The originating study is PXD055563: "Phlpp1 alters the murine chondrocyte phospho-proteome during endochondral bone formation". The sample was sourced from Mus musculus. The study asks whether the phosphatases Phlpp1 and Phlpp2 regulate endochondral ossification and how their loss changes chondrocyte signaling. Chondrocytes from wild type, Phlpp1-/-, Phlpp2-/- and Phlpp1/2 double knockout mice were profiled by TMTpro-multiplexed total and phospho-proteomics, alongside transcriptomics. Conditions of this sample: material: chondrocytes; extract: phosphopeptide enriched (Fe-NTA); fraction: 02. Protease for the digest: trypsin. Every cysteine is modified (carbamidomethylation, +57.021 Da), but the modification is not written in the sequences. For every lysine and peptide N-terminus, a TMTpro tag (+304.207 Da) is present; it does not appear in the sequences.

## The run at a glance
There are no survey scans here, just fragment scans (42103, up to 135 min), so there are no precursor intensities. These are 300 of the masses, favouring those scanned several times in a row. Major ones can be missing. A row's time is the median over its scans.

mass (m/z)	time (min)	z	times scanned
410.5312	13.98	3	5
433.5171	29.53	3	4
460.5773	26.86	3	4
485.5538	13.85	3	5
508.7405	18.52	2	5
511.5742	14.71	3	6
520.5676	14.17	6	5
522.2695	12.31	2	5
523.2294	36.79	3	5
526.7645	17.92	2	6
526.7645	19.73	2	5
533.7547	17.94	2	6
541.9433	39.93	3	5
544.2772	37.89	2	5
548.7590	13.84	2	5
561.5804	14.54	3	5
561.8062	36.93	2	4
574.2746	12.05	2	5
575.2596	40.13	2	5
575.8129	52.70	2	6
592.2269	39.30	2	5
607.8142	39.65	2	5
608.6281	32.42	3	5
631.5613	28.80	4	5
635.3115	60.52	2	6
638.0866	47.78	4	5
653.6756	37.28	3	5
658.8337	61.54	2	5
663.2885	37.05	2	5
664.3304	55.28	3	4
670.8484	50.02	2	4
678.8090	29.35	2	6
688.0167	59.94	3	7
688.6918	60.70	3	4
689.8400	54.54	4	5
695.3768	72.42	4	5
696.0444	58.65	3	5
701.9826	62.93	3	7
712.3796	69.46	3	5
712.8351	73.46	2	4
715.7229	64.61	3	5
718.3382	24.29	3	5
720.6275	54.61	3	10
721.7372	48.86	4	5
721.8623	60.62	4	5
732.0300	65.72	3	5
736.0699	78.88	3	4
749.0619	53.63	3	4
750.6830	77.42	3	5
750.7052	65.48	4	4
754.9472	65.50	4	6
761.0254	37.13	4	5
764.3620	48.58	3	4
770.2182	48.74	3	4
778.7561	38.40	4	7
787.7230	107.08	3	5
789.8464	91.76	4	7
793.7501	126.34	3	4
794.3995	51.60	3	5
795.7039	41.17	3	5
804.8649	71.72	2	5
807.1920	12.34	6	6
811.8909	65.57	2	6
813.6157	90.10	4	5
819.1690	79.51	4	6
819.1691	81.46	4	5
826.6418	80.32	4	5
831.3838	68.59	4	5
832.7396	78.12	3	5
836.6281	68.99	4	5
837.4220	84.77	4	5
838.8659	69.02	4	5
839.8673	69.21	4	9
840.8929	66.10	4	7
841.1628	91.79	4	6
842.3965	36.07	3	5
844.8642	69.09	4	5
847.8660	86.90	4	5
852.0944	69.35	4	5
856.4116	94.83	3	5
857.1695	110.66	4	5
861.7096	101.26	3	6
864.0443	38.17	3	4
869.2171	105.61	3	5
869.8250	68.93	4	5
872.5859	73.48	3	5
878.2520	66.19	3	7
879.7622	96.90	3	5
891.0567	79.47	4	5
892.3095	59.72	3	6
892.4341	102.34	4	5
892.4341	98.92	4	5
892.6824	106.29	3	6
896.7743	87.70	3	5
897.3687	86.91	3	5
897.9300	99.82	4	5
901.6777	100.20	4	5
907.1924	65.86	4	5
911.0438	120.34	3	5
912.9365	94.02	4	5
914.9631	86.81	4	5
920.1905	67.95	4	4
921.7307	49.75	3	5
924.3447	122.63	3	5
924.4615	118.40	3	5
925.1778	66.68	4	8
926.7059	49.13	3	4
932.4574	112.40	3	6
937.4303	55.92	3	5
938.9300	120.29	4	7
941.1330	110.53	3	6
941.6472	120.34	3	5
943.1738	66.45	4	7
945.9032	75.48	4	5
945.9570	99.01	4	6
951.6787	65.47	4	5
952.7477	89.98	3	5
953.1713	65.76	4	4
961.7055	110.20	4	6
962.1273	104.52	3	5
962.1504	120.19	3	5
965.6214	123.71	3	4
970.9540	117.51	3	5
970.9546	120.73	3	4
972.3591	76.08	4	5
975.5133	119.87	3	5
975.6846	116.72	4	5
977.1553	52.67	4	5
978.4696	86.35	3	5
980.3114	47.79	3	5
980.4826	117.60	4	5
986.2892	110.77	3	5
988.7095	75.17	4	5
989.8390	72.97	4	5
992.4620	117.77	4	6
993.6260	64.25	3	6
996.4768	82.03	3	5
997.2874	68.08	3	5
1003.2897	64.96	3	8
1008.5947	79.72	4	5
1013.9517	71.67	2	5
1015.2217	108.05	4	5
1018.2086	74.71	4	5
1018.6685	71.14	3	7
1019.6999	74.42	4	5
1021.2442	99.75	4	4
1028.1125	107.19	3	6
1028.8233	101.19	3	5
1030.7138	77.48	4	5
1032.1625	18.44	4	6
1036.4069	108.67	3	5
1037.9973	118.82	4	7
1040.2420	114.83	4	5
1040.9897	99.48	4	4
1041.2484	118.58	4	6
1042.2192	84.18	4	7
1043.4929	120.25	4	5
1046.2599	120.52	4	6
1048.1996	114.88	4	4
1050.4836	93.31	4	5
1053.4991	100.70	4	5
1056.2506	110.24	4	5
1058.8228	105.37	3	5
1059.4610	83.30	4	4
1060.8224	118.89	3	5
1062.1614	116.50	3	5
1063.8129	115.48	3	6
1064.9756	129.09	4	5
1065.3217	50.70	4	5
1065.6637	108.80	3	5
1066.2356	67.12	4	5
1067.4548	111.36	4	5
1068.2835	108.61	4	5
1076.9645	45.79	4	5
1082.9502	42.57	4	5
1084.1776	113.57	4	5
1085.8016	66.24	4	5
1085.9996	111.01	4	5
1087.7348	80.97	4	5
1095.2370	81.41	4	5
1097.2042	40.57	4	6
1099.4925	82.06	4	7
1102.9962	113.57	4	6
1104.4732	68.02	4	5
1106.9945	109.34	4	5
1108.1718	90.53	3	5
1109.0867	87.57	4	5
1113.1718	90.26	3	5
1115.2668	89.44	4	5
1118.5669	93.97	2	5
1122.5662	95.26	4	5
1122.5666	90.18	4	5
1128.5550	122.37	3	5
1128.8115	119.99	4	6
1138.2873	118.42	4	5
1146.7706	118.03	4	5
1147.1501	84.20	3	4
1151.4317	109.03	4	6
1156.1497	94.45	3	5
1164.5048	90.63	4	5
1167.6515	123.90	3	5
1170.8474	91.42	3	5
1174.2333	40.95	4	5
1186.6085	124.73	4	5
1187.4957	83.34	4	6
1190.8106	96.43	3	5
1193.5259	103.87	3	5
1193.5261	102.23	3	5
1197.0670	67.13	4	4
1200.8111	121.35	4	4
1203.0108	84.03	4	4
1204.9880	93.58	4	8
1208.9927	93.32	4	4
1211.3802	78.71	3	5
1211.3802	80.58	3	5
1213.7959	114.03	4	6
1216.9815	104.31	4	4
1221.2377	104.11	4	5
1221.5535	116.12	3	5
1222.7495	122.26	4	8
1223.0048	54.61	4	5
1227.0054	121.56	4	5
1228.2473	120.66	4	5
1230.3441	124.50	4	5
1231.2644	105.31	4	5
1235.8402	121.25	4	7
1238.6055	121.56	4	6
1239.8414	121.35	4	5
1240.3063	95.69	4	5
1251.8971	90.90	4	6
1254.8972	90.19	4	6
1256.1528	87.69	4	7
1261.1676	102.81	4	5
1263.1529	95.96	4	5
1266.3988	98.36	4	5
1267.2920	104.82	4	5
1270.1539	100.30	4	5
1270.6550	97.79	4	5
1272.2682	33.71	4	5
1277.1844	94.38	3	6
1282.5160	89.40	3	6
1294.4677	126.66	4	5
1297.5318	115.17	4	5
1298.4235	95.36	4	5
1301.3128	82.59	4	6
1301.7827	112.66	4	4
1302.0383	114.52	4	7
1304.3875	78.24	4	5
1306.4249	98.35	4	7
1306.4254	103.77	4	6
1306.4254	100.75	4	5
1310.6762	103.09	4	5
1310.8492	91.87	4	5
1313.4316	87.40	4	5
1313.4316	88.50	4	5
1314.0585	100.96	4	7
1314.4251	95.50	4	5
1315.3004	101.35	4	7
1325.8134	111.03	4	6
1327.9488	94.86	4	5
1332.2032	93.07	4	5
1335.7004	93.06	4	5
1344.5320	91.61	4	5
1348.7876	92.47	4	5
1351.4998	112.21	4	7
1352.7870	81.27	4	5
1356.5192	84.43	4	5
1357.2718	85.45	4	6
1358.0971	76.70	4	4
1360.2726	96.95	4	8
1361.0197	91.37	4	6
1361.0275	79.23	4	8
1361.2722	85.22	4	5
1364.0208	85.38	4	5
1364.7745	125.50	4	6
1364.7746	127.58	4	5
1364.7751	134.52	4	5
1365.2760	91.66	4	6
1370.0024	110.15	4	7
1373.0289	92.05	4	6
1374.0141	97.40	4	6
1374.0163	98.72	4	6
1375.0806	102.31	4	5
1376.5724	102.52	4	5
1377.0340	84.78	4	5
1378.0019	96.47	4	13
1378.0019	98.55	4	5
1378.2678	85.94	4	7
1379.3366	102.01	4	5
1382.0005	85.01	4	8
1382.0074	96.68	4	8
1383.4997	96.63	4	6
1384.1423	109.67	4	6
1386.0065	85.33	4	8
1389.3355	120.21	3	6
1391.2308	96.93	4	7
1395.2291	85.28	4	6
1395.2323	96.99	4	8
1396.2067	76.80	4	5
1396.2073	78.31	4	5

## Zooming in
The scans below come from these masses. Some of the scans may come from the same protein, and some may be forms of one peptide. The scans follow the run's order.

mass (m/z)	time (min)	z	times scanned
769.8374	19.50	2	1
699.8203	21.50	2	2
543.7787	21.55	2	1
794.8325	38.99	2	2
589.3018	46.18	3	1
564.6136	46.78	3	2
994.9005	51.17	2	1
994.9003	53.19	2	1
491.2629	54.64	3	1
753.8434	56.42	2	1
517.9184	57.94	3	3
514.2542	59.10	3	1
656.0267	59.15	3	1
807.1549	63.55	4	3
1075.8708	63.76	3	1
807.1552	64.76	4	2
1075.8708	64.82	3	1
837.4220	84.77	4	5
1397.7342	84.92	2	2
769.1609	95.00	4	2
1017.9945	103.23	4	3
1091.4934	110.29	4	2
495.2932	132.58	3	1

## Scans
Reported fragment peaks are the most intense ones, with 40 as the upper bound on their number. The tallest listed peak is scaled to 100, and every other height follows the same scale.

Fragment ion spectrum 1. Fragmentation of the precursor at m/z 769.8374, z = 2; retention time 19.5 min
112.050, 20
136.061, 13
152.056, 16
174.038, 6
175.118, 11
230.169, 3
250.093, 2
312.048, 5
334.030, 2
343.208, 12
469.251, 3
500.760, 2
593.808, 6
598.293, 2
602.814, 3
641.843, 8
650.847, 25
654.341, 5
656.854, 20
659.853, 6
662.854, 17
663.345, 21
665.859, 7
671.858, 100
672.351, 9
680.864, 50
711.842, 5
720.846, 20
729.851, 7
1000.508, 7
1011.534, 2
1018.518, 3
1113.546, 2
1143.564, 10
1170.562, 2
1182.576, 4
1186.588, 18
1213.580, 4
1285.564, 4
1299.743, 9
Top hit: GAS[+79.9663]SREGS[+79.9663]PAR, probability 45%; else GASS[+79.9663]REGS[+79.9663]PAR, probability 40%
The doubt is over which residue is modified.
Peak assignments for the first candidate: 175.118 is y1, 343.208 is y3, 469.251 is y5-H3PO4, 598.293 is y6-H3PO4, 720.846 is prec-H3PO4 2+

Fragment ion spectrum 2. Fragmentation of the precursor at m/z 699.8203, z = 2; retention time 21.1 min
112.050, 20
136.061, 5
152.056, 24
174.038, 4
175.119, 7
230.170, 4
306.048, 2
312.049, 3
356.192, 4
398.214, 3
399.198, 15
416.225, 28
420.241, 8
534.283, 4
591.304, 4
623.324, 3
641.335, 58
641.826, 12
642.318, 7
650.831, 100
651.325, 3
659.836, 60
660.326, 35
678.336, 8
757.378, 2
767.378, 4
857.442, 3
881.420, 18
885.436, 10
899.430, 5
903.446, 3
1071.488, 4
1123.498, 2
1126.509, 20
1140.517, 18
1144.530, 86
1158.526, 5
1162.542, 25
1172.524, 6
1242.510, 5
Top hit: DNGS[+79.9663]PQPGSR, probability 99%
Peak assignments: 175.119 is y1, 416.225 is y4, 641.335 is y6, 420.241 is b1, 534.283 is b2, 591.304 is b3, 398.214 is y4-H2O, 399.198 is y4-NH3, 623.324 is y6-H2O, 767.378 is y8-H3PO4, 881.420 is y9-H3PO4, 660.326 is b4-H3PO4, 757.378 is b5-H3PO4, 885.436 is b6-H3PO4, 650.831 is prec-H3PO4 2+

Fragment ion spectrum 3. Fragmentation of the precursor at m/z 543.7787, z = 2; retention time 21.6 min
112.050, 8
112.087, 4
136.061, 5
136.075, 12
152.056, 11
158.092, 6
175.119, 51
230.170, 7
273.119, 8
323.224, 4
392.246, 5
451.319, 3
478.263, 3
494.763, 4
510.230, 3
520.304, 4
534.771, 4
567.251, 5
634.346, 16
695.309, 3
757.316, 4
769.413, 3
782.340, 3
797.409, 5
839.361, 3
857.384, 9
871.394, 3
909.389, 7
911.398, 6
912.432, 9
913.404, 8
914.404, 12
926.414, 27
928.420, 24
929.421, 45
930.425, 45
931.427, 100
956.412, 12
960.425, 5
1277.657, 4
Top hit: SQGGYDR, probability 99%
Peak assignments: 175.119 is y1, 510.230 is y4, 567.251 is y5, 695.309 is y6, 392.246 is b1, 520.304 is b2, 634.346 is b4, 797.409 is b5, 912.432 is b6, 158.092 is y1-NH3, 273.119 is y2-NH3, 769.413 is a5, 534.771 is prec-H2O 2+, 112.087 is immonium R-NH3, 136.075 is immonium Y

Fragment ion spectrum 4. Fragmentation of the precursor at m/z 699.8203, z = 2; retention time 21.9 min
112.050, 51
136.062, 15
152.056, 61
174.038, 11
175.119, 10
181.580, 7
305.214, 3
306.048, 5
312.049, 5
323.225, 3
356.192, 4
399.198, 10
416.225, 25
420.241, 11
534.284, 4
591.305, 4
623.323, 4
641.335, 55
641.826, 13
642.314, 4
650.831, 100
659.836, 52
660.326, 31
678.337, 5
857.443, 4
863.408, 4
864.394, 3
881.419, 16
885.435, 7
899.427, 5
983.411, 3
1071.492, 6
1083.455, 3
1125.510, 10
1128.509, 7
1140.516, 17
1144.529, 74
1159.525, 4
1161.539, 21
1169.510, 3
The same precursor as scan 2. Shared peaks include scan 2's b1, b2, b3, y1, y4 and y6.
Top hit: DNGS[+79.9663]PQPGSR, probability 99%
Peak assignments: 175.119 is y1, 416.225 is y4, 641.335 is y6, 420.241 is b1, 534.284 is b2, 591.305 is b3, 983.411 is b6, 399.198 is y4-NH3, 623.323 is y6-H2O, 881.419 is y9-H3PO4, 660.326 is b4-H3PO4, 885.435 is b6-H3PO4, 650.831 is prec-H3PO4 2+, 305.214 is tag ion

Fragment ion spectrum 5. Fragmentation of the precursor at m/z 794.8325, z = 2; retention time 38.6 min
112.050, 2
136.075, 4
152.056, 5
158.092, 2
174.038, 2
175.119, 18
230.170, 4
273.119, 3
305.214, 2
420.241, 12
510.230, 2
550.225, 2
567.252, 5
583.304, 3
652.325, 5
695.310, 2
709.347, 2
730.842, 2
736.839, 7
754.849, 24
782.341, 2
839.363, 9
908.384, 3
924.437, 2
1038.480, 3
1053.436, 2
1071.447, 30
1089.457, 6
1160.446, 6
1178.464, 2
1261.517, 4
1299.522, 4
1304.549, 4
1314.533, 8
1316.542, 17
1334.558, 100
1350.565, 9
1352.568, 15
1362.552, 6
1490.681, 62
Relative to scan 3, the neutral mass is about 502.11 Da heavier. Shared peaks include that scan's y1, y4, y5 and y6. Moved by the same mass: scan 3's b5 to 1299.522 (b9 here).
Top hit: DYS[+79.9663]GSQGGYDR, probability 99%
Peak assignments: 175.119 is y1, 510.230 is y4, 567.252 is y5, 695.310 is y6, 782.341 is y7, 839.363 is y8, 420.241 is b1, 583.304 is b2, 1299.522 is b9, 158.092 is y1-NH3, 273.119 is y2-NH3, 550.225 is y5-NH3, 908.384 is y9-H3PO4, 1071.447 is y10-H3PO4, 652.325 is b3-H3PO4, 709.347 is b4-H3PO4, 924.437 is b6-H3PO4, 1038.480 is b8-H3PO4, 136.075 is immonium Y, 305.214 is tag ion

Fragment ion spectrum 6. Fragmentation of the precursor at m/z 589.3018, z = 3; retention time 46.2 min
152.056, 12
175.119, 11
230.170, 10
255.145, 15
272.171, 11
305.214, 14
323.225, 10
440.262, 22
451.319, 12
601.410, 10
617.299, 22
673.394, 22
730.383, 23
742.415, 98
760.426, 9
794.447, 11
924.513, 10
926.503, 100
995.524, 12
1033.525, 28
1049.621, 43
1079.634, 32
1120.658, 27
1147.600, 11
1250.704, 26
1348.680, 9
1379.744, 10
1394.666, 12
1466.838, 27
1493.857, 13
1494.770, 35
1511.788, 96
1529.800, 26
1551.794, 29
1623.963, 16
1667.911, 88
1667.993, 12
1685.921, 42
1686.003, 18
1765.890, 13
Top hit: PRDS[+79.9663]PVLSNSGPR, probability 99%
Peak assignments: 175.119 is y1, 272.171 is y2, 617.299 is y6, 730.383 is y7, 926.503 is y9, 673.394 is b3, 255.145 is y2-NH3, 995.524 is y10-H3PO4, 742.415 is b4-H3PO4, 1765.890 is prec, 305.214 is tag ion

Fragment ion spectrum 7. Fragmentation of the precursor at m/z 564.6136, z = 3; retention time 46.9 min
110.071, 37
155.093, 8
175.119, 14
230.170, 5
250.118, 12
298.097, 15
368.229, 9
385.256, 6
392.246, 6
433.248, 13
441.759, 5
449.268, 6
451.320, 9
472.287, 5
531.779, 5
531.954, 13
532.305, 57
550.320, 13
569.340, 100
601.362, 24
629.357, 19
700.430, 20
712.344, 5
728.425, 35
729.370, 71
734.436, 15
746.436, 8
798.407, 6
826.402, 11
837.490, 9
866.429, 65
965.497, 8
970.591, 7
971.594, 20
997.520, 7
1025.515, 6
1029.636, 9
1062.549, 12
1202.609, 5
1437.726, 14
Top hit: SGT[+79.9663]PVHCPSPIR, probability 99%
Peak assignments: 175.119 is y1, 385.256 is y3, 472.287 is y4, 569.340 is y5, 729.370 is y6, 866.429 is y7, 965.497 is y8, 1062.549 is y9, 531.779 is y9 2+, 392.246 is b1, 449.268 is b2, 826.402 is b5, 368.229 is y3-NH3, 712.344 is y6-NH3, 1202.609 is y11-H3PO4, 532.305 is b3-H3PO4, 629.357 is b4-H3PO4, 728.425 is b5-H3PO4, 433.248 is b6-H3PO4 2+, 1025.515 is b7-H3PO4, 798.407 is a5, 531.954 is prec-H3PO4 3+, 298.097 is internal HC, 110.071 is immonium H

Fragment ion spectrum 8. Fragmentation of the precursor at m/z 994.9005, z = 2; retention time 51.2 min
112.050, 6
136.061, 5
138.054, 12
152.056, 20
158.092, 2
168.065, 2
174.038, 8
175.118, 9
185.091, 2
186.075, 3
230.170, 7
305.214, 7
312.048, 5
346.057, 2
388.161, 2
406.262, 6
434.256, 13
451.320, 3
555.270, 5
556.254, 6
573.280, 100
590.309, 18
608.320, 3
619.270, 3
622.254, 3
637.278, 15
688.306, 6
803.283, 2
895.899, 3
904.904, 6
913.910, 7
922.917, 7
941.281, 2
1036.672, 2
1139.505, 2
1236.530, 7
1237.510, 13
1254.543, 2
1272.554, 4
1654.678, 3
Top hit: ESSPSS[+79.9663]YDDPSM[+15.9949]MR, probability 30%; else ESSPS[+79.9663]SYDDPSMM[+15.9949]R, probability 25%; else ESSPS[+79.9663]SYDDPSM[+15.9949]MR, probability 25%; else another sequence or form, probability 20%
The doubt is over which residue is modified.
Peak assignments for the first candidate: 175.118 is y1, 637.278 is y5, 434.256 is b1, 608.320 is b3, 158.092 is y1-NH3, 573.280 is y5-CH4SO, 619.270 is y5-H2O, 688.306 is y6-CH4SO, 590.309 is b3-H2O, 1139.505 is b8-H3PO4, 1254.543 is b9-H3PO4, 406.262 is a1, 305.214 is tag ion

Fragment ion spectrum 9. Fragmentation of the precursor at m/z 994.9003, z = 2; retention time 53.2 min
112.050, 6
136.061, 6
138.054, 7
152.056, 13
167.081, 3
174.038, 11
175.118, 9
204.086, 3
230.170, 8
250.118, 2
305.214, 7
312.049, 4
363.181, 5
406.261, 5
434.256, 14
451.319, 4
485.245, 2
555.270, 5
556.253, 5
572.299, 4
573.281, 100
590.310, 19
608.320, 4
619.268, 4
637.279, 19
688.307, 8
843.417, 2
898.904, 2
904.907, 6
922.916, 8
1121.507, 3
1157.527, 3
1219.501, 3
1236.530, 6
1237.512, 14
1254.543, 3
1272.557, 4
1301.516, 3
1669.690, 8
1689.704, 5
Top hit: ESSPSSYDDPS[+79.9663]M[+15.9949]MR, probability 35%; else ESS[+79.9663]PSSYDDPSM[+15.9949]MR, probability 20%; else ESSPSS[+79.9663]YDDPSM[+15.9949]MR, probability 10%; else ESSPS[+79.9663]SYDDPSMM[+15.9949]R, probability 10%; else another sequence or form, probability 25%
The doubt is over which residue is modified.
Peak assignments for the first candidate: 175.118 is y1, 434.256 is b1, 608.320 is b3, 1157.527 is b8, 1272.557 is b9, 619.268 is y5-H3PO4, 590.310 is b3-H2O, 1254.543 is b9-H2O, 406.261 is a1, 305.214 is tag ion

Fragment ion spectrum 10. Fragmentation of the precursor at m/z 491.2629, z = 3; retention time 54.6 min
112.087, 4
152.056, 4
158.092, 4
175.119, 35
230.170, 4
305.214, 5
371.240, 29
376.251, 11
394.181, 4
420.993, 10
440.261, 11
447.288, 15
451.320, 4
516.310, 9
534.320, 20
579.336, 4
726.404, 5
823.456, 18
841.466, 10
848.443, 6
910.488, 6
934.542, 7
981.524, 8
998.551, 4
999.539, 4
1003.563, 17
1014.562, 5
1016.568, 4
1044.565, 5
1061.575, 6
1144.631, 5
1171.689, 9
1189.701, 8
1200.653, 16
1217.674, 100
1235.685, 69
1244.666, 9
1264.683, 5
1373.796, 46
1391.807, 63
Top hit: AASPFRS[+79.9663]PVR, probability 99%
Peak assignments: 175.119 is y1, 371.240 is y3, 376.251 is b1, 447.288 is b2, 534.320 is b3, 934.542 is b6, 158.092 is y1-NH3, 440.261 is y4-H3PO4, 998.551 is y9-H3PO4, 516.310 is b3-H2O, 1003.563 is b7-H3PO4, 112.087 is immonium R-NH3, 305.214 is tag ion

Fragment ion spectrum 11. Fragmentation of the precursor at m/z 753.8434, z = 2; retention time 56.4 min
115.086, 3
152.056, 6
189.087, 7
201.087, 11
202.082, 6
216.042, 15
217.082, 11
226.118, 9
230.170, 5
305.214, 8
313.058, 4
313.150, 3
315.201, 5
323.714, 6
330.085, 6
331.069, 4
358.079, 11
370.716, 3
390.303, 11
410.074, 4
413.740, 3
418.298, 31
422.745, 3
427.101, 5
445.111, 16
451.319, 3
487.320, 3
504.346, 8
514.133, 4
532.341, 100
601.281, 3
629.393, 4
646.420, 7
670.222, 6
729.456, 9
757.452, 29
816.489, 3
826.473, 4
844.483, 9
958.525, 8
Top hit: LNPQSNY[+79.9663]SEA, probability 75%; else LNPQSNYS[+79.9663]EA, probability 20%
The doubt is over which residue is modified.
Peak assignments for the first candidate: 418.298 is b1, 532.341 is b2, 629.393 is b3, 757.452 is b4, 844.483 is b5, 958.525 is b6, 201.087 is y2-H2O, 826.473 is b5-H2O, 390.303 is a1, 504.346 is a2, 729.456 is a4, 816.489 is a5, 189.087 is internal SE-CO, 202.082 is internal SN, 217.082 is internal SE, 226.118 is internal PQ, 313.058 is internal Y[+79.9663]S-H2O, 313.150 is internal PQS, 330.085 is internal NY[+79.9663]-CO, 331.069 is internal Y[+79.9663]S, 358.079 is internal NY[+79.9663], 427.101 is internal SNY[+79.9663]-H2O, 445.111 is internal SNY[+79.9663], 670.222 is internal PQSNY[+79.9663], 216.042 is immonium Y(ph), 305.214 is tag ion

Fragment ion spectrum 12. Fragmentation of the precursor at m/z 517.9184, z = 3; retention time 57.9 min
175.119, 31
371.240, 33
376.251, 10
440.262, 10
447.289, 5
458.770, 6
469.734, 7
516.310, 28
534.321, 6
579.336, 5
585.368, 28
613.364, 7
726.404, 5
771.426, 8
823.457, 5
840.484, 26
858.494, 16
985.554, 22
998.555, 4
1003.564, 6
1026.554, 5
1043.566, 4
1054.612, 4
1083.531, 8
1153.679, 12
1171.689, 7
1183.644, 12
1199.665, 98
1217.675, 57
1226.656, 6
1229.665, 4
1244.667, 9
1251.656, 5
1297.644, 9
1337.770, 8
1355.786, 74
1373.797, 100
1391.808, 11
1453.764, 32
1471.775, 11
Compared with scan 10, the neutral mass is about 79.97 Da heavier. Recurring here: scan 10's b1, b2, y1 and y3.
Top hit: AAS[+79.9663]PFRS[+79.9663]PVR, probability 99%
Peak assignments: 175.119 is y1, 371.240 is y3, 469.734 is y7 2+, 376.251 is b1, 447.289 is b2, 440.262 is y4-H3PO4, 840.484 is y7-H3PO4, 516.310 is b3-H3PO4, 613.364 is b4-H3PO4, 458.770 is b6-H3PO4 2+, 1083.531 is b7-H3PO4

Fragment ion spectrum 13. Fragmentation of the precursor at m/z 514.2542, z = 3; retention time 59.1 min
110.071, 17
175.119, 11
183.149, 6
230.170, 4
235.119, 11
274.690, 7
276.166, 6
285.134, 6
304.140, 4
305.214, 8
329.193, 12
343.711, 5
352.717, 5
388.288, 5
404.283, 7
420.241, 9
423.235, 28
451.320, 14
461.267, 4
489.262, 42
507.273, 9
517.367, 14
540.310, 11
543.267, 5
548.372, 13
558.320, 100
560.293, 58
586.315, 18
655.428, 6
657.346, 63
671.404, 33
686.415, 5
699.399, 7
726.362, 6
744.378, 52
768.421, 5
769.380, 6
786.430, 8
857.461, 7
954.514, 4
Top hit: DS[+79.9663]PISPHFTR, probability 99%
Peak assignments: 175.119 is y1, 276.166 is y2, 423.235 is y3, 560.293 is y4, 657.346 is y5, 744.378 is y6, 857.461 is y7, 954.514 is y8, 420.241 is b1, 543.267 is y4-NH3, 726.362 is y6-H2O, 489.262 is b2-H3PO4, 586.315 is b3-H3PO4, 699.399 is b4-H3PO4, 786.430 is b5-H3PO4, 235.119 is internal PH, 285.134 is internal HF, 110.071 is immonium H, 305.214 is tag ion

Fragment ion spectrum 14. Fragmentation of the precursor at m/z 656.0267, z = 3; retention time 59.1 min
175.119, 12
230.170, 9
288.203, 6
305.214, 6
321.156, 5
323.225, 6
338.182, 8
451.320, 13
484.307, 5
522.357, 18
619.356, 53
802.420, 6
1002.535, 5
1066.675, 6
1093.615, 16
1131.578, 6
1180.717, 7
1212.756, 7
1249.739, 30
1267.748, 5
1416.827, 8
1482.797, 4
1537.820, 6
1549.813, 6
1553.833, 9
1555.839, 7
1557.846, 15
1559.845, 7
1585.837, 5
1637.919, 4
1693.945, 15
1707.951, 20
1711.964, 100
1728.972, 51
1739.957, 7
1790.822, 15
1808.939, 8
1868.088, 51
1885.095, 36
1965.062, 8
Top hit: KETVNS[+79.9663]PAIYR, probability 99%
Peak assignments: 175.119 is y1, 338.182 is y2, 619.356 is y5, 484.307 is b3 2+, 1066.675 is b4, 1180.717 is b5, 321.156 is y2-NH3, 802.420 is y7-H3PO4, 1002.535 is y9-H3PO4, 1131.578 is y10-H3PO4, 1249.739 is b6-H3PO4, 305.214 is tag ion

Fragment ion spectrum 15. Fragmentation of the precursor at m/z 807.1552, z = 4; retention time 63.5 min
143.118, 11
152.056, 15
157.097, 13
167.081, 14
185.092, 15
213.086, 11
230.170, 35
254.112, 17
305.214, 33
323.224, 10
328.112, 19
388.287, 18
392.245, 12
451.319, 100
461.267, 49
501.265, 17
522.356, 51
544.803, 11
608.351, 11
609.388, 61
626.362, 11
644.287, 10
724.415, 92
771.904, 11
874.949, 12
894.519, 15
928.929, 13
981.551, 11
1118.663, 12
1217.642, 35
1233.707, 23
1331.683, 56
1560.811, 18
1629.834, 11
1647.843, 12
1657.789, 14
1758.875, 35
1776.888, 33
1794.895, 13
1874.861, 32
Top hit: SS[+79.9663]PKENPDDSEVPSSSGIDSAK, probability 98%
Peak assignments: 451.319 is y1, 522.356 is y2, 609.388 is y3, 724.415 is y4, 894.519 is y6, 981.551 is y7, 392.245 is b1, 544.803 is b4 2+, 1217.642 is b5, 1331.683 is b6, 1874.861 is b11, 461.267 is b2-H3PO4, 1233.707 is b6-H3PO4, 1560.811 is b9-H3PO4, 1647.843 is b10-H3PO4, 1776.888 is b11-H3PO4, 928.929 is b11-H2O 2+, 157.097 is internal PS-CO, 167.081 is internal PS-H2O, 185.092 is internal PS, 213.086 is internal PD, 328.112 is internal PDD, 305.214 is tag ion

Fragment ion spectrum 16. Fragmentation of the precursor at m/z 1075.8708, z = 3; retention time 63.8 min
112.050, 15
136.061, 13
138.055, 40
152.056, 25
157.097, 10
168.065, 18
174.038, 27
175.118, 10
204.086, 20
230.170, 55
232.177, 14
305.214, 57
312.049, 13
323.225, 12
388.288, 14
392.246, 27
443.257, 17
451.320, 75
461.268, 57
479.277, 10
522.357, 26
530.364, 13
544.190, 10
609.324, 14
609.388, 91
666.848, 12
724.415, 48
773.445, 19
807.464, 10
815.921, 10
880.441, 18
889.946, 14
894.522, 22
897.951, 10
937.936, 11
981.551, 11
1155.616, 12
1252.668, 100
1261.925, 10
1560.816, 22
The same neutral mass as scan 15, in a different charge state and at about the same time. Shared peaks include that scan's b1, y1, y2, y3, y4, y6 and y7.
Top hit: SS[+79.9663]PKENPDDSEVPSSSGIDSAK, probability 95%
Peak assignments: 451.320 is y1, 522.357 is y2, 609.388 is y3, 724.415 is y4, 894.522 is y6, 981.551 is y7, 1155.616 is y9, 1252.668 is y10, 392.246 is b1, 609.324 is b5 2+, 937.936 is b11 2+, 461.268 is b2-H3PO4, 1560.816 is b9-H3PO4, 530.364 is internal PK, 544.190 is internal PDDSE, 773.445 is internal PKEN, 305.214 is tag ion

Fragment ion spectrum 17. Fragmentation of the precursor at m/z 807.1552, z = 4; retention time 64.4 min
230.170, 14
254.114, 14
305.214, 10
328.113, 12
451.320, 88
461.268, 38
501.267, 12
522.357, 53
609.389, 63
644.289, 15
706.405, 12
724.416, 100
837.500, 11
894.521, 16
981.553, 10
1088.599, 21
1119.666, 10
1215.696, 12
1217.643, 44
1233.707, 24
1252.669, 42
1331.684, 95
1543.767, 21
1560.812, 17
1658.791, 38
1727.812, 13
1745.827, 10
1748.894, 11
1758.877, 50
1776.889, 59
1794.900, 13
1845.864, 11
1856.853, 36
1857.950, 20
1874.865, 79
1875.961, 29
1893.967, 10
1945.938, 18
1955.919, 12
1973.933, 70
Same precursor as scan 15. Recurring here: that scan's b6, b11, y1, y2, y3, y4, y6 and y7.
Top hit: SS[+79.9663]PKENPDDSEVPSSSGIDSAK, probability 90%; else S[+79.9663]SPKENPDDSEVPSSSGIDSAK, probability 5%
The doubt is over which residue is modified.
Peak assignments for the first candidate: 451.320 is y1, 522.357 is y2, 609.389 is y3, 724.416 is y4, 837.500 is y5, 894.521 is y6, 981.553 is y7, 1252.669 is y10, 1088.599 is b4, 1217.643 is b5, 1331.684 is b6, 1543.767 is b8, 1658.791 is b9, 1745.827 is b10, 1874.865 is b11, 1973.933 is b12, 706.405 is y4-H2O, 461.268 is b2-H3PO4, 1119.666 is b5-H3PO4, 1233.707 is b6-H3PO4, 1560.812 is b9-H3PO4, 1727.812 is b10-H2O, 1776.889 is b11-H3PO4, 1856.853 is b11-H2O, 1875.961 is b12-H3PO4, 1955.919 is b12-H2O, 1945.938 is a12, 328.113 is internal PDD, 305.214 is tag ion

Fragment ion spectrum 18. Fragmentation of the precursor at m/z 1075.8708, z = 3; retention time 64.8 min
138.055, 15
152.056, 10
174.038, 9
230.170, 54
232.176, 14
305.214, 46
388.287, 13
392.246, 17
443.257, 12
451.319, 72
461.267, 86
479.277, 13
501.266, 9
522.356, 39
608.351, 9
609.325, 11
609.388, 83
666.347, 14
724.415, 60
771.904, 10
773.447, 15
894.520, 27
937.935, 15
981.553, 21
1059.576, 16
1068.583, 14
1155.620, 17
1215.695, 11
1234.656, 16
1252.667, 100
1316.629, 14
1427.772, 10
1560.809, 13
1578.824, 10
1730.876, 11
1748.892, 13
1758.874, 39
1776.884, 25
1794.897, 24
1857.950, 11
The same precursor as scan 16. The peaks in common include scan 16's y1, y2, y3, y4, y6, y7, y9 and y10.
Top hit: SS[+79.9663]PKENPDDSEVPSSSGIDSAK, probability 90%; else SSPKENPDDS[+79.9663]EVPSSSGIDSAK, probability 5%
The doubt is over which residue is modified.
Peak assignments for the first candidate: 451.319 is y1, 522.356 is y2, 609.388 is y3, 724.415 is y4, 894.520 is y6, 981.553 is y7, 1068.583 is y8, 1155.620 is y9, 1252.667 is y10, 392.246 is b1, 609.325 is b5 2+, 666.347 is b6 2+, 937.935 is b11 2+, 1234.656 is y10-H2O, 461.267 is b2-H3PO4, 1560.809 is b9-H3PO4, 1776.884 is b11-H3PO4, 773.447 is internal PKEN, 305.214 is tag ion

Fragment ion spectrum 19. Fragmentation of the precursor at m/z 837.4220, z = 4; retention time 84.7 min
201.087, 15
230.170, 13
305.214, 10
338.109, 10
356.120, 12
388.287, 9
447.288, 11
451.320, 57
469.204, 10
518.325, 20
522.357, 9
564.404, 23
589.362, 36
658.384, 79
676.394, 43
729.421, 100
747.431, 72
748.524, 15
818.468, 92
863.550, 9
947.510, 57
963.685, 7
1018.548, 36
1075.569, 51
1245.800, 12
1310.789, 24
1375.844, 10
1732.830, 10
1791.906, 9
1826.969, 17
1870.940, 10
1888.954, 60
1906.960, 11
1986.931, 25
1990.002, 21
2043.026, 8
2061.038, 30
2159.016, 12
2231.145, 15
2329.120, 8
Top hit: AAAASAAEAGIATPGTEGERDS[+79.9663]DDALLK, probability 35%; else AAAASAAEAGIAT[+79.9663]PGTEGERDSDDALLK, probability 35%; else AAAASAAEAGIATPGT[+79.9663]EGERDSDDALLK, probability 25%
The doubt is over which residue is modified.
Peak assignments for the first candidate: 451.320 is y1, 564.404 is y2, 748.524 is y4, 863.550 is y5, 1986.931 is y15, 2159.016 is y17, 2329.120 is y19, 447.288 is b2, 518.325 is b3, 589.362 is b4, 676.394 is b5, 747.431 is b6, 818.468 is b7, 947.510 is b8, 1018.548 is b9, 1075.569 is b10, 1791.906 is y14-H3PO4, 1888.954 is y15-H3PO4, 1990.002 is y16-H3PO4, 2061.038 is y17-H3PO4, 2231.145 is y19-H3PO4, 658.384 is b5-H2O, 729.421 is b6-H2O, 201.087 is internal AE, 305.214 is tag ion

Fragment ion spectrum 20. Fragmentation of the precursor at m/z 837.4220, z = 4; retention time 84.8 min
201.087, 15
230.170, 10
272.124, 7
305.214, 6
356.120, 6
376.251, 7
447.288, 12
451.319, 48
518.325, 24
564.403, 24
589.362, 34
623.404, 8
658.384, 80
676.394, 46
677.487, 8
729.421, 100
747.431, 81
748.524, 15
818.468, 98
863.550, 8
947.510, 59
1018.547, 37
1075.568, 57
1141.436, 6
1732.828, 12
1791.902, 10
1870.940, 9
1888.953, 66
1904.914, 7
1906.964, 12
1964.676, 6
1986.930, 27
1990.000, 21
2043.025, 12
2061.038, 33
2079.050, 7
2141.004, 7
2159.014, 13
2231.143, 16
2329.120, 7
Top hit: AAAASAAEAGIAT[+79.9663]PGTEGERDSDDALLK, probability 50%; else AAAASAAEAGIATPGTEGERDS[+79.9663]DDALLK, probability 30%; else AAAASAAEAGIATPGT[+79.9663]EGERDSDDALLK, probability 20%
The doubt is over which residue is modified.
Peak assignments for the first candidate: 451.319 is y1, 564.403 is y2, 677.487 is y3, 748.524 is y4, 863.550 is y5, 1906.964 is y15, 2159.014 is y17, 2329.120 is y19, 376.251 is b1, 447.288 is b2, 518.325 is b3, 589.362 is b4, 676.394 is b5, 747.431 is b6, 818.468 is b7, 947.510 is b8, 1018.547 is b9, 1075.568 is b10, 1791.902 is y14-H2O, 1888.953 is y15-H2O, 1990.000 is y16-H3PO4, 2061.038 is y17-H3PO4, 2141.004 is y17-H2O, 2231.143 is y19-H3PO4, 658.384 is b5-H2O, 729.421 is b6-H2O, 201.087 is internal AE, 272.124 is internal AAE, 305.214 is tag ion

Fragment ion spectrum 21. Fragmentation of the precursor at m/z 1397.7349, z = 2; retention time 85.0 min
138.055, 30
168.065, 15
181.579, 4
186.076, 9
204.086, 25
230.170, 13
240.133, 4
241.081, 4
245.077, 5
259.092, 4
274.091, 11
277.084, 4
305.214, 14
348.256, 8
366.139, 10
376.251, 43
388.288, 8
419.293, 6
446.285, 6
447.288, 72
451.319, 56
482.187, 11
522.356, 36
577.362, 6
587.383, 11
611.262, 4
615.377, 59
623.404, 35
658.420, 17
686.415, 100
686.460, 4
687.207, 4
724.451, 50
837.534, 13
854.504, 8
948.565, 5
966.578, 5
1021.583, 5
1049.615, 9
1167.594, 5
Top hit: unassigned

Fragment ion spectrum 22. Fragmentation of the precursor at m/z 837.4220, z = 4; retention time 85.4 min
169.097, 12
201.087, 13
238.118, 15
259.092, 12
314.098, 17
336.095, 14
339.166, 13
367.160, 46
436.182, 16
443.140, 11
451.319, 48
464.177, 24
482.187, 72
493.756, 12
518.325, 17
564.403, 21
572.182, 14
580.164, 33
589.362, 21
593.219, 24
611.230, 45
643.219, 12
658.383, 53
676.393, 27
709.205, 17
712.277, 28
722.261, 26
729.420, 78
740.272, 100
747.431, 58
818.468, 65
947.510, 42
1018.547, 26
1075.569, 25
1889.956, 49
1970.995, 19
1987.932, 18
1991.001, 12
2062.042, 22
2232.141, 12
Top hit: AAAASAAEAGIAT[+79.9663]PGTEGERDSDDALLK, probability 55%; else AAAASAAEAGIATPGTEGERDS[+79.9663]DDALLK, probability 20%; else AAAASAAEAGIATPGT[+79.9663]EGERDSDDALLK, probability 15%
The doubt is over which residue is modified.
Peak assignments for the first candidate: 451.319 is y1, 564.403 is y2, 518.325 is b3, 589.362 is b4, 676.393 is b5, 747.431 is b6, 818.468 is b7, 947.510 is b8, 1018.547 is b9, 1075.569 is b10, 658.383 is b5-H2O, 729.420 is b6-H2O, 201.087 is internal AE, 336.095 is internal T[+79.9663]PG

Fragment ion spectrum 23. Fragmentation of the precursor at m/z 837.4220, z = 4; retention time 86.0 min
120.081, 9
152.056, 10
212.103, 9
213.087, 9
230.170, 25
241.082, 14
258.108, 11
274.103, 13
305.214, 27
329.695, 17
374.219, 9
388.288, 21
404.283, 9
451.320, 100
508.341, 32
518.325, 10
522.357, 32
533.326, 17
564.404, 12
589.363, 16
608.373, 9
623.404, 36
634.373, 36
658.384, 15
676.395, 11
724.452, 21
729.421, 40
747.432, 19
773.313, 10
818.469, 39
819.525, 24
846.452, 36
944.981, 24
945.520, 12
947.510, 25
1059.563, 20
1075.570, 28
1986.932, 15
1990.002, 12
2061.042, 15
Top hit: AAAASAAEAGIATPGTEGERDS[+79.9663]DDALLK, probability 50%; else AAAASAAEAGIATPGT[+79.9663]EGERDSDDALLK, probability 30%; else AAAASAAEAGIAT[+79.9663]PGTEGERDSDDALLK, probability 10%
The doubt is over which residue is modified.
Peak assignments for the first candidate: 451.320 is y1, 564.404 is y2, 1986.932 is y15, 518.325 is b3, 589.363 is b4, 676.395 is b5, 747.432 is b6, 818.469 is b7, 947.510 is b8, 1075.570 is b10, 944.981 is y15-H3PO4 2+, 1990.002 is y16-H3PO4, 2061.042 is y17-H3PO4, 658.384 is b5-H2O, 729.421 is b6-H2O, 258.108 is internal EAG, 305.214 is tag ion

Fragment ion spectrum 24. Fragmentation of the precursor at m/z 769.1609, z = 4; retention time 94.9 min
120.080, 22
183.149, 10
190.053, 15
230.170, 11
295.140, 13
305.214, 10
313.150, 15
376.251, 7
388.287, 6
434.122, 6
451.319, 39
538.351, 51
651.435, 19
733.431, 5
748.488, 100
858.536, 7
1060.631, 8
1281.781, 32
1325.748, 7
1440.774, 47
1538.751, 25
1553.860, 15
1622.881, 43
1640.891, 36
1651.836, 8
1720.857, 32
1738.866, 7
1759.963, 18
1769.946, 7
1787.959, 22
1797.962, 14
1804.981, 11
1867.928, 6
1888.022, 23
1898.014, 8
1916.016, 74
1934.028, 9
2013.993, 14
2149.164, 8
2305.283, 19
Top hit: AIS[+79.9663]SEGARPAVDLSFQPSQPLSK, probability 65%; else AISS[+79.9663]EGARPAVDLSFQPSQPLSK, probability 35%
The doubt is over which residue is modified.
Peak assignments for the first candidate: 451.319 is y1, 538.351 is y2, 651.435 is y3, 748.488 is y4, 1060.631 is y7, 376.251 is b1, 1538.751 is b12, 1651.836 is b13, 1738.866 is b14, 2013.993 is b16, 858.536 is y5-H2O, 1325.748 is b11-H3PO4, 1440.774 is b12-H3PO4, 1553.860 is b13-H3PO4, 1640.891 is b14-H3PO4, 1720.857 is b14-H2O, 1787.959 is b15-H3PO4, 1867.928 is b15-H2O, 1916.016 is b16-H3PO4, 295.140 is internal QPS-H2O, 313.150 is internal QPS, 120.080 is immonium F, 305.214 is tag ion

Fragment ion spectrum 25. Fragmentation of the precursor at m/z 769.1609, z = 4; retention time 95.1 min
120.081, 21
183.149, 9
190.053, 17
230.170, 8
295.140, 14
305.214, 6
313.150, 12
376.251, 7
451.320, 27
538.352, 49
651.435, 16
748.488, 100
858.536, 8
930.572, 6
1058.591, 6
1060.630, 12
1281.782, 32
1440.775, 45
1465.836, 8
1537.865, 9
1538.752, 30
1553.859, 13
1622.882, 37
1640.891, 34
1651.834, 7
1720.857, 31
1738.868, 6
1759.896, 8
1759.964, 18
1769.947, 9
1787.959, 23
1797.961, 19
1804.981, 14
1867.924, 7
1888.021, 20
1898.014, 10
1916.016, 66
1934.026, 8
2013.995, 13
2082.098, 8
Top hit: AIS[+79.9663]SEGARPAVDLSFQPSQPLSK, probability 60%; else AISS[+79.9663]EGARPAVDLSFQPSQPLSK, probability 35%
The doubt is over which residue is modified.
Peak assignments for the first candidate: 451.320 is y1, 538.352 is y2, 651.435 is y3, 748.488 is y4, 1060.630 is y7, 376.251 is b1, 1538.752 is b12, 1651.834 is b13, 1738.868 is b14, 2013.995 is b16, 858.536 is y5-H2O, 1058.591 is b8-H3PO4, 1440.775 is b12-H3PO4, 1553.859 is b13-H3PO4, 1640.891 is b14-H3PO4, 1720.857 is b14-H2O, 1787.959 is b15-H3PO4, 1867.924 is b15-H2O, 1916.016 is b16-H3PO4, 295.140 is internal QPS-H2O, 313.150 is internal QPS, 120.081 is immonium F, 305.214 is tag ion

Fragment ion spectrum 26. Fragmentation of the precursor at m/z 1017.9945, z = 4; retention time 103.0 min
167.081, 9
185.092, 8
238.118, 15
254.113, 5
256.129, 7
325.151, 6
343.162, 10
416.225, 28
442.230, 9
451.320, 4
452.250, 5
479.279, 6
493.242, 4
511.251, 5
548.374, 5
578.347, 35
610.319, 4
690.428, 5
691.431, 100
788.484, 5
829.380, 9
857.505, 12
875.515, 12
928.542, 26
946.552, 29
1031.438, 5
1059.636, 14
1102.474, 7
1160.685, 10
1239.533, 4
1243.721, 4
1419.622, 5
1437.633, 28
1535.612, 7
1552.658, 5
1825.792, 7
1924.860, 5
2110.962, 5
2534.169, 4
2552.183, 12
Top hit: SSVLPSALTTSAPSSAVSVVSSVDPTHASDTGGES[+79.9663]PGSR, probability 85%; else SSVLPSALTTSAPSSAVSVVSSVDPTHASDT[+79.9663]GGESPGSR, probability 10%
The doubt is over which residue is modified.
Peak assignments for the first candidate: 416.225 is y4, 1535.612 is y15, 479.279 is b2, 578.347 is b3, 691.431 is b4, 788.484 is b5, 875.515 is b6, 946.552 is b7, 1059.636 is b8, 1160.685 is b9, 829.380 is y9-H3PO4, 1031.438 is y11-H3PO4, 1102.474 is y12-H3PO4, 1239.533 is y13-H3PO4, 1437.633 is y15-H3PO4, 1552.658 is y16-H3PO4, 1825.792 is y19-H3PO4, 1924.860 is y20-H3PO4, 2110.962 is y22-H3PO4, 2552.183 is y27-H3PO4, 857.505 is b6-H2O, 928.542 is b7-H2O, 1243.721 is b10-H2O, 167.081 is internal PS-H2O, 185.092 is internal PS, 238.118 is internal PSA-H2O, 256.129 is internal PSA, 343.162 is internal SAPS, 442.230 is internal PSSAV

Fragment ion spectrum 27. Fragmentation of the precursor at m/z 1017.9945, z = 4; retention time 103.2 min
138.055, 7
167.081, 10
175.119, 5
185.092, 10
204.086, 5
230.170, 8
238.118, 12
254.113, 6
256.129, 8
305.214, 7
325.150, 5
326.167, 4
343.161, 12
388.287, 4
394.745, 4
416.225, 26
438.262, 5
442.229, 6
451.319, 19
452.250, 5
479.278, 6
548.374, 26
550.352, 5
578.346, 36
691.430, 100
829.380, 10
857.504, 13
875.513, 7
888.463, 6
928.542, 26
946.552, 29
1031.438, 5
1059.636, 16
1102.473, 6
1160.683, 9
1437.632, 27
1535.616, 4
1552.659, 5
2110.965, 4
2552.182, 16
The same precursor as scan 26 and at about the same time. Recurring here: scan 26's b3, b4, b6, b7, b8, b9, y4 and y15.
Top hit: SSVLPSALTTSAPSSAVSVVSSVDPTHASDTGGES[+79.9663]PGSR, probability 80%; else SSVLPSALTTSAPSSAVSVVSSVDPTHASDT[+79.9663]GGESPGSR, probability 10%
The doubt is over which residue is modified.
Peak assignments for the first candidate: 175.119 is y1, 416.225 is y4, 1535.616 is y15, 479.278 is b2, 578.346 is b3, 691.430 is b4, 875.513 is b6, 946.552 is b7, 1059.636 is b8, 1160.683 is b9, 829.380 is y9-H3PO4, 1031.438 is y11-H3PO4, 1102.473 is y12-H3PO4, 1437.632 is y15-H3PO4, 1552.659 is y16-H3PO4, 2110.965 is y22-H3PO4, 2552.182 is y27-H3PO4, 857.504 is b6-H2O, 928.542 is b7-H2O, 550.352 is a3, 167.081 is internal PS-H2O, 185.092 is internal PS, 238.118 is internal PSA-H2O, 256.129 is internal PSA, 343.161 is internal SAPS, 442.229 is internal PSSAV, 305.214 is tag ion

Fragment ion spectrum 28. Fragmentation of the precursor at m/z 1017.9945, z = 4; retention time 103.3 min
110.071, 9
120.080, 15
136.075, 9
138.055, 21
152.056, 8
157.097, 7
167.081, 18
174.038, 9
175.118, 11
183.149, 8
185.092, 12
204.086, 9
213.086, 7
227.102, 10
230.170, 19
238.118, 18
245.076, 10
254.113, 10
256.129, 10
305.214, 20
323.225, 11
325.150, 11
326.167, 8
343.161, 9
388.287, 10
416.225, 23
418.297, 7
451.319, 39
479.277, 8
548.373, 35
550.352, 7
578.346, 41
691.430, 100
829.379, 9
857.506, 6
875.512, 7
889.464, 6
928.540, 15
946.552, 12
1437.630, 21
Same precursor as scan 26 and at about the same time. Shared peaks include that scan's b2, b3, b4, b6, b7 and y4.
Top hit: SSVLPSALTTSAPSSAVSVVSSVDPTHASDTGGES[+79.9663]PGSR, probability 50%; else SSVLPSALTTSAPSSAVSVVSSVDPTHASDT[+79.9663]GGESPGSR, probability 5%; else another sequence or form, probability 45%
The doubt is over which residue is modified.
Peak assignments for the first candidate: 175.118 is y1, 416.225 is y4, 479.277 is b2, 578.346 is b3, 691.430 is b4, 875.512 is b6, 946.552 is b7, 829.379 is y9-H3PO4, 1437.630 is y15-H3PO4, 857.506 is b6-H2O, 928.540 is b7-H2O, 550.352 is a3, 157.097 is internal PS-CO, 167.081 is internal PS-H2O, 185.092 is internal PS, 213.086 is internal DP, 238.118 is internal PSA-H2O, 256.129 is internal PSA, 343.161 is internal SAPS, 110.071 is immonium H, 305.214 is tag ion

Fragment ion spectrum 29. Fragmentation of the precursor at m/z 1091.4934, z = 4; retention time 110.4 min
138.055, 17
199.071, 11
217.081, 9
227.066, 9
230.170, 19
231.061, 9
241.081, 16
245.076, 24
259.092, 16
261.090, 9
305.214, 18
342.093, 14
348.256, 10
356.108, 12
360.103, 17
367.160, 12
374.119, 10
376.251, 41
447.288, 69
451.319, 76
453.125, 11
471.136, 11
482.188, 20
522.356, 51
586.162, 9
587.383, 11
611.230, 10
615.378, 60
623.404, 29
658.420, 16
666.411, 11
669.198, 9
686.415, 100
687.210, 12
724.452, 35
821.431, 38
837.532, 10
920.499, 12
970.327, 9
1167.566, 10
Top hit: AAAPAPQPPPGPAAS[+79.9663]PGSLLM[+15.9949]RRPHGCSSCDEGNAAS[+79.9663]SR, probability 15%; else AAAPAPQPPPGPAAS[+79.9663]PGSLLM[+15.9949]RRPHGCSSCDEGNAASS[+79.9663]R, probability 10%; else another sequence or form, probability 75%
The doubt is over which residue is modified.
Peak assignments for the first candidate: 376.251 is b1, 447.288 is b2, 615.378 is b4, 686.415 is b5, 348.256 is a1, 587.383 is a4, 658.420 is a5, 305.214 is tag ion

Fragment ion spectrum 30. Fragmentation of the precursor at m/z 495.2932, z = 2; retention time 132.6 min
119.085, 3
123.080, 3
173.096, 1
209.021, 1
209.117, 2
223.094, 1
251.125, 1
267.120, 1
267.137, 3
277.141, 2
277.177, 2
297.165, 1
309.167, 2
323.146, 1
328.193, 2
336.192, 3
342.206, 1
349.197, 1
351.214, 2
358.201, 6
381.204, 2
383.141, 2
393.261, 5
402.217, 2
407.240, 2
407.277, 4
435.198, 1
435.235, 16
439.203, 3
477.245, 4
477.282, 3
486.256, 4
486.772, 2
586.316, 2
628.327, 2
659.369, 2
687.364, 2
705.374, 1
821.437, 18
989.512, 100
Top hit: unidentified

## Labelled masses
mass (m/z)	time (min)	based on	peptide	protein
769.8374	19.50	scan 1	GAS[+79.9663]SREGS[+79.9663]PAR (site uncertain)	Bag3
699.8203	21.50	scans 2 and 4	DNGS[+79.9663]PQPGSR	Atp13a1
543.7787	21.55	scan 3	SQGGYDR	Rbm3
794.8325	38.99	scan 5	DYS[+79.9663]GSQGGYDR	Rbm3
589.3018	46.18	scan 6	PRDS[+79.9663]PVLSNSGPR	Atp13a1
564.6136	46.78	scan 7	SGT[+79.9663]PVHCPSPIR	Bag3
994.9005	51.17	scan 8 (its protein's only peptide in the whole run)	ESSPSS[+79.9663]YDDPSM[+15.9949]MR (only a guess)	Prune2, if the peptide is right (rests on one peptide)
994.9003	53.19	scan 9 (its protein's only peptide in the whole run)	ESSPSSYDDPS[+79.9663]M[+15.9949]MR (only a guess)	Prune2, if the peptide is right (rests on one peptide)
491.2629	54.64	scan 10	AASPFRS[+79.9663]PVR	Bag3
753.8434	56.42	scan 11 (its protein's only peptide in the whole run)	LNPQSNY[+79.9663]SEA (site uncertain)	Nrp1 (rests on one peptide)
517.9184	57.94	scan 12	AAS[+79.9663]PFRS[+79.9663]PVR	Bag3
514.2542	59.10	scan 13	DS[+79.9663]PISPHFTR	Lrba
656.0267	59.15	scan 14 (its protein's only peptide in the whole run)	KETVNS[+79.9663]PAIYR	Utp11 (rests on one peptide)
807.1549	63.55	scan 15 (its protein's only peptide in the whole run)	SS[+79.9663]PKENPDDSEVPSSSGIDSAK	Gtf3c3 (rests on one peptide)
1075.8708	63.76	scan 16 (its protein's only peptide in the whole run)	SS[+79.9663]PKENPDDSEVPSSSGIDSAK	Gtf3c3 (rests on one peptide)
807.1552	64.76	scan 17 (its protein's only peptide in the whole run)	SS[+79.9663]PKENPDDSEVPSSSGIDSAK (site uncertain)	Gtf3c3 (rests on one peptide)
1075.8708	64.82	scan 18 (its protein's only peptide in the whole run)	SS[+79.9663]PKENPDDSEVPSSSGIDSAK (site uncertain)	Gtf3c3 (rests on one peptide)
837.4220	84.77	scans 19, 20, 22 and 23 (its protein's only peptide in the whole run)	AAAASAAEAGIAT[+79.9663]PGTEGERDSDDALLK (site uncertain)	Psmd4 (or a close relative) (rests on one peptide)
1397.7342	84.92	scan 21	unknown	-
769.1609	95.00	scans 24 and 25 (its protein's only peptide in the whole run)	AIS[+79.9663]SEGARPAVDLSFQPSQPLSK (site uncertain)	Tsc2 (rests on one peptide)
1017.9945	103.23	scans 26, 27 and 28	SSVLPSALTTSAPSSAVSVVSSVDPTHASDTGGES[+79.9663]PGSR (site uncertain)	Lrba
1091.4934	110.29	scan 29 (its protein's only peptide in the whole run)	AAAPAPQPPPGPAAS[+79.9663]PGSLLM[+15.9949]RRPHGCSSCDEGNAAS[+79.9663]SR (only a guess)	Trim71, if the peptide is right (rests on one peptide)
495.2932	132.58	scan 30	unknown	-

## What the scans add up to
- Scans 1, 7, 10 and 12: 3 peptides of BAG family molecular chaperone regulator 3 (Bag3, Q9JLV1). These scans cover residues 268-300 of its 577 residues.
- Scans 2, 4 and 6: 2 peptides of Endoplasmic reticulum transmembrane helix translocase (Atp13a1, Q9EPE9). These scans cover residues 19-28 and 893-905 of its 1200 residues.
- Scans 3 and 5: 2 peptides of RNA-binding protein 3 (Rbm3, O89086). These scans cover residues 131-141 of its 153 residues.
- Scans 13, 26 and 27: 2 peptides of Lipopolysaccharide-responsive and beige-like anchor protein (Lrba, Q9ESE1). These scans cover residues 978-987 and 1736-1774 of its 2856 residues. Scan 28 may belong here too.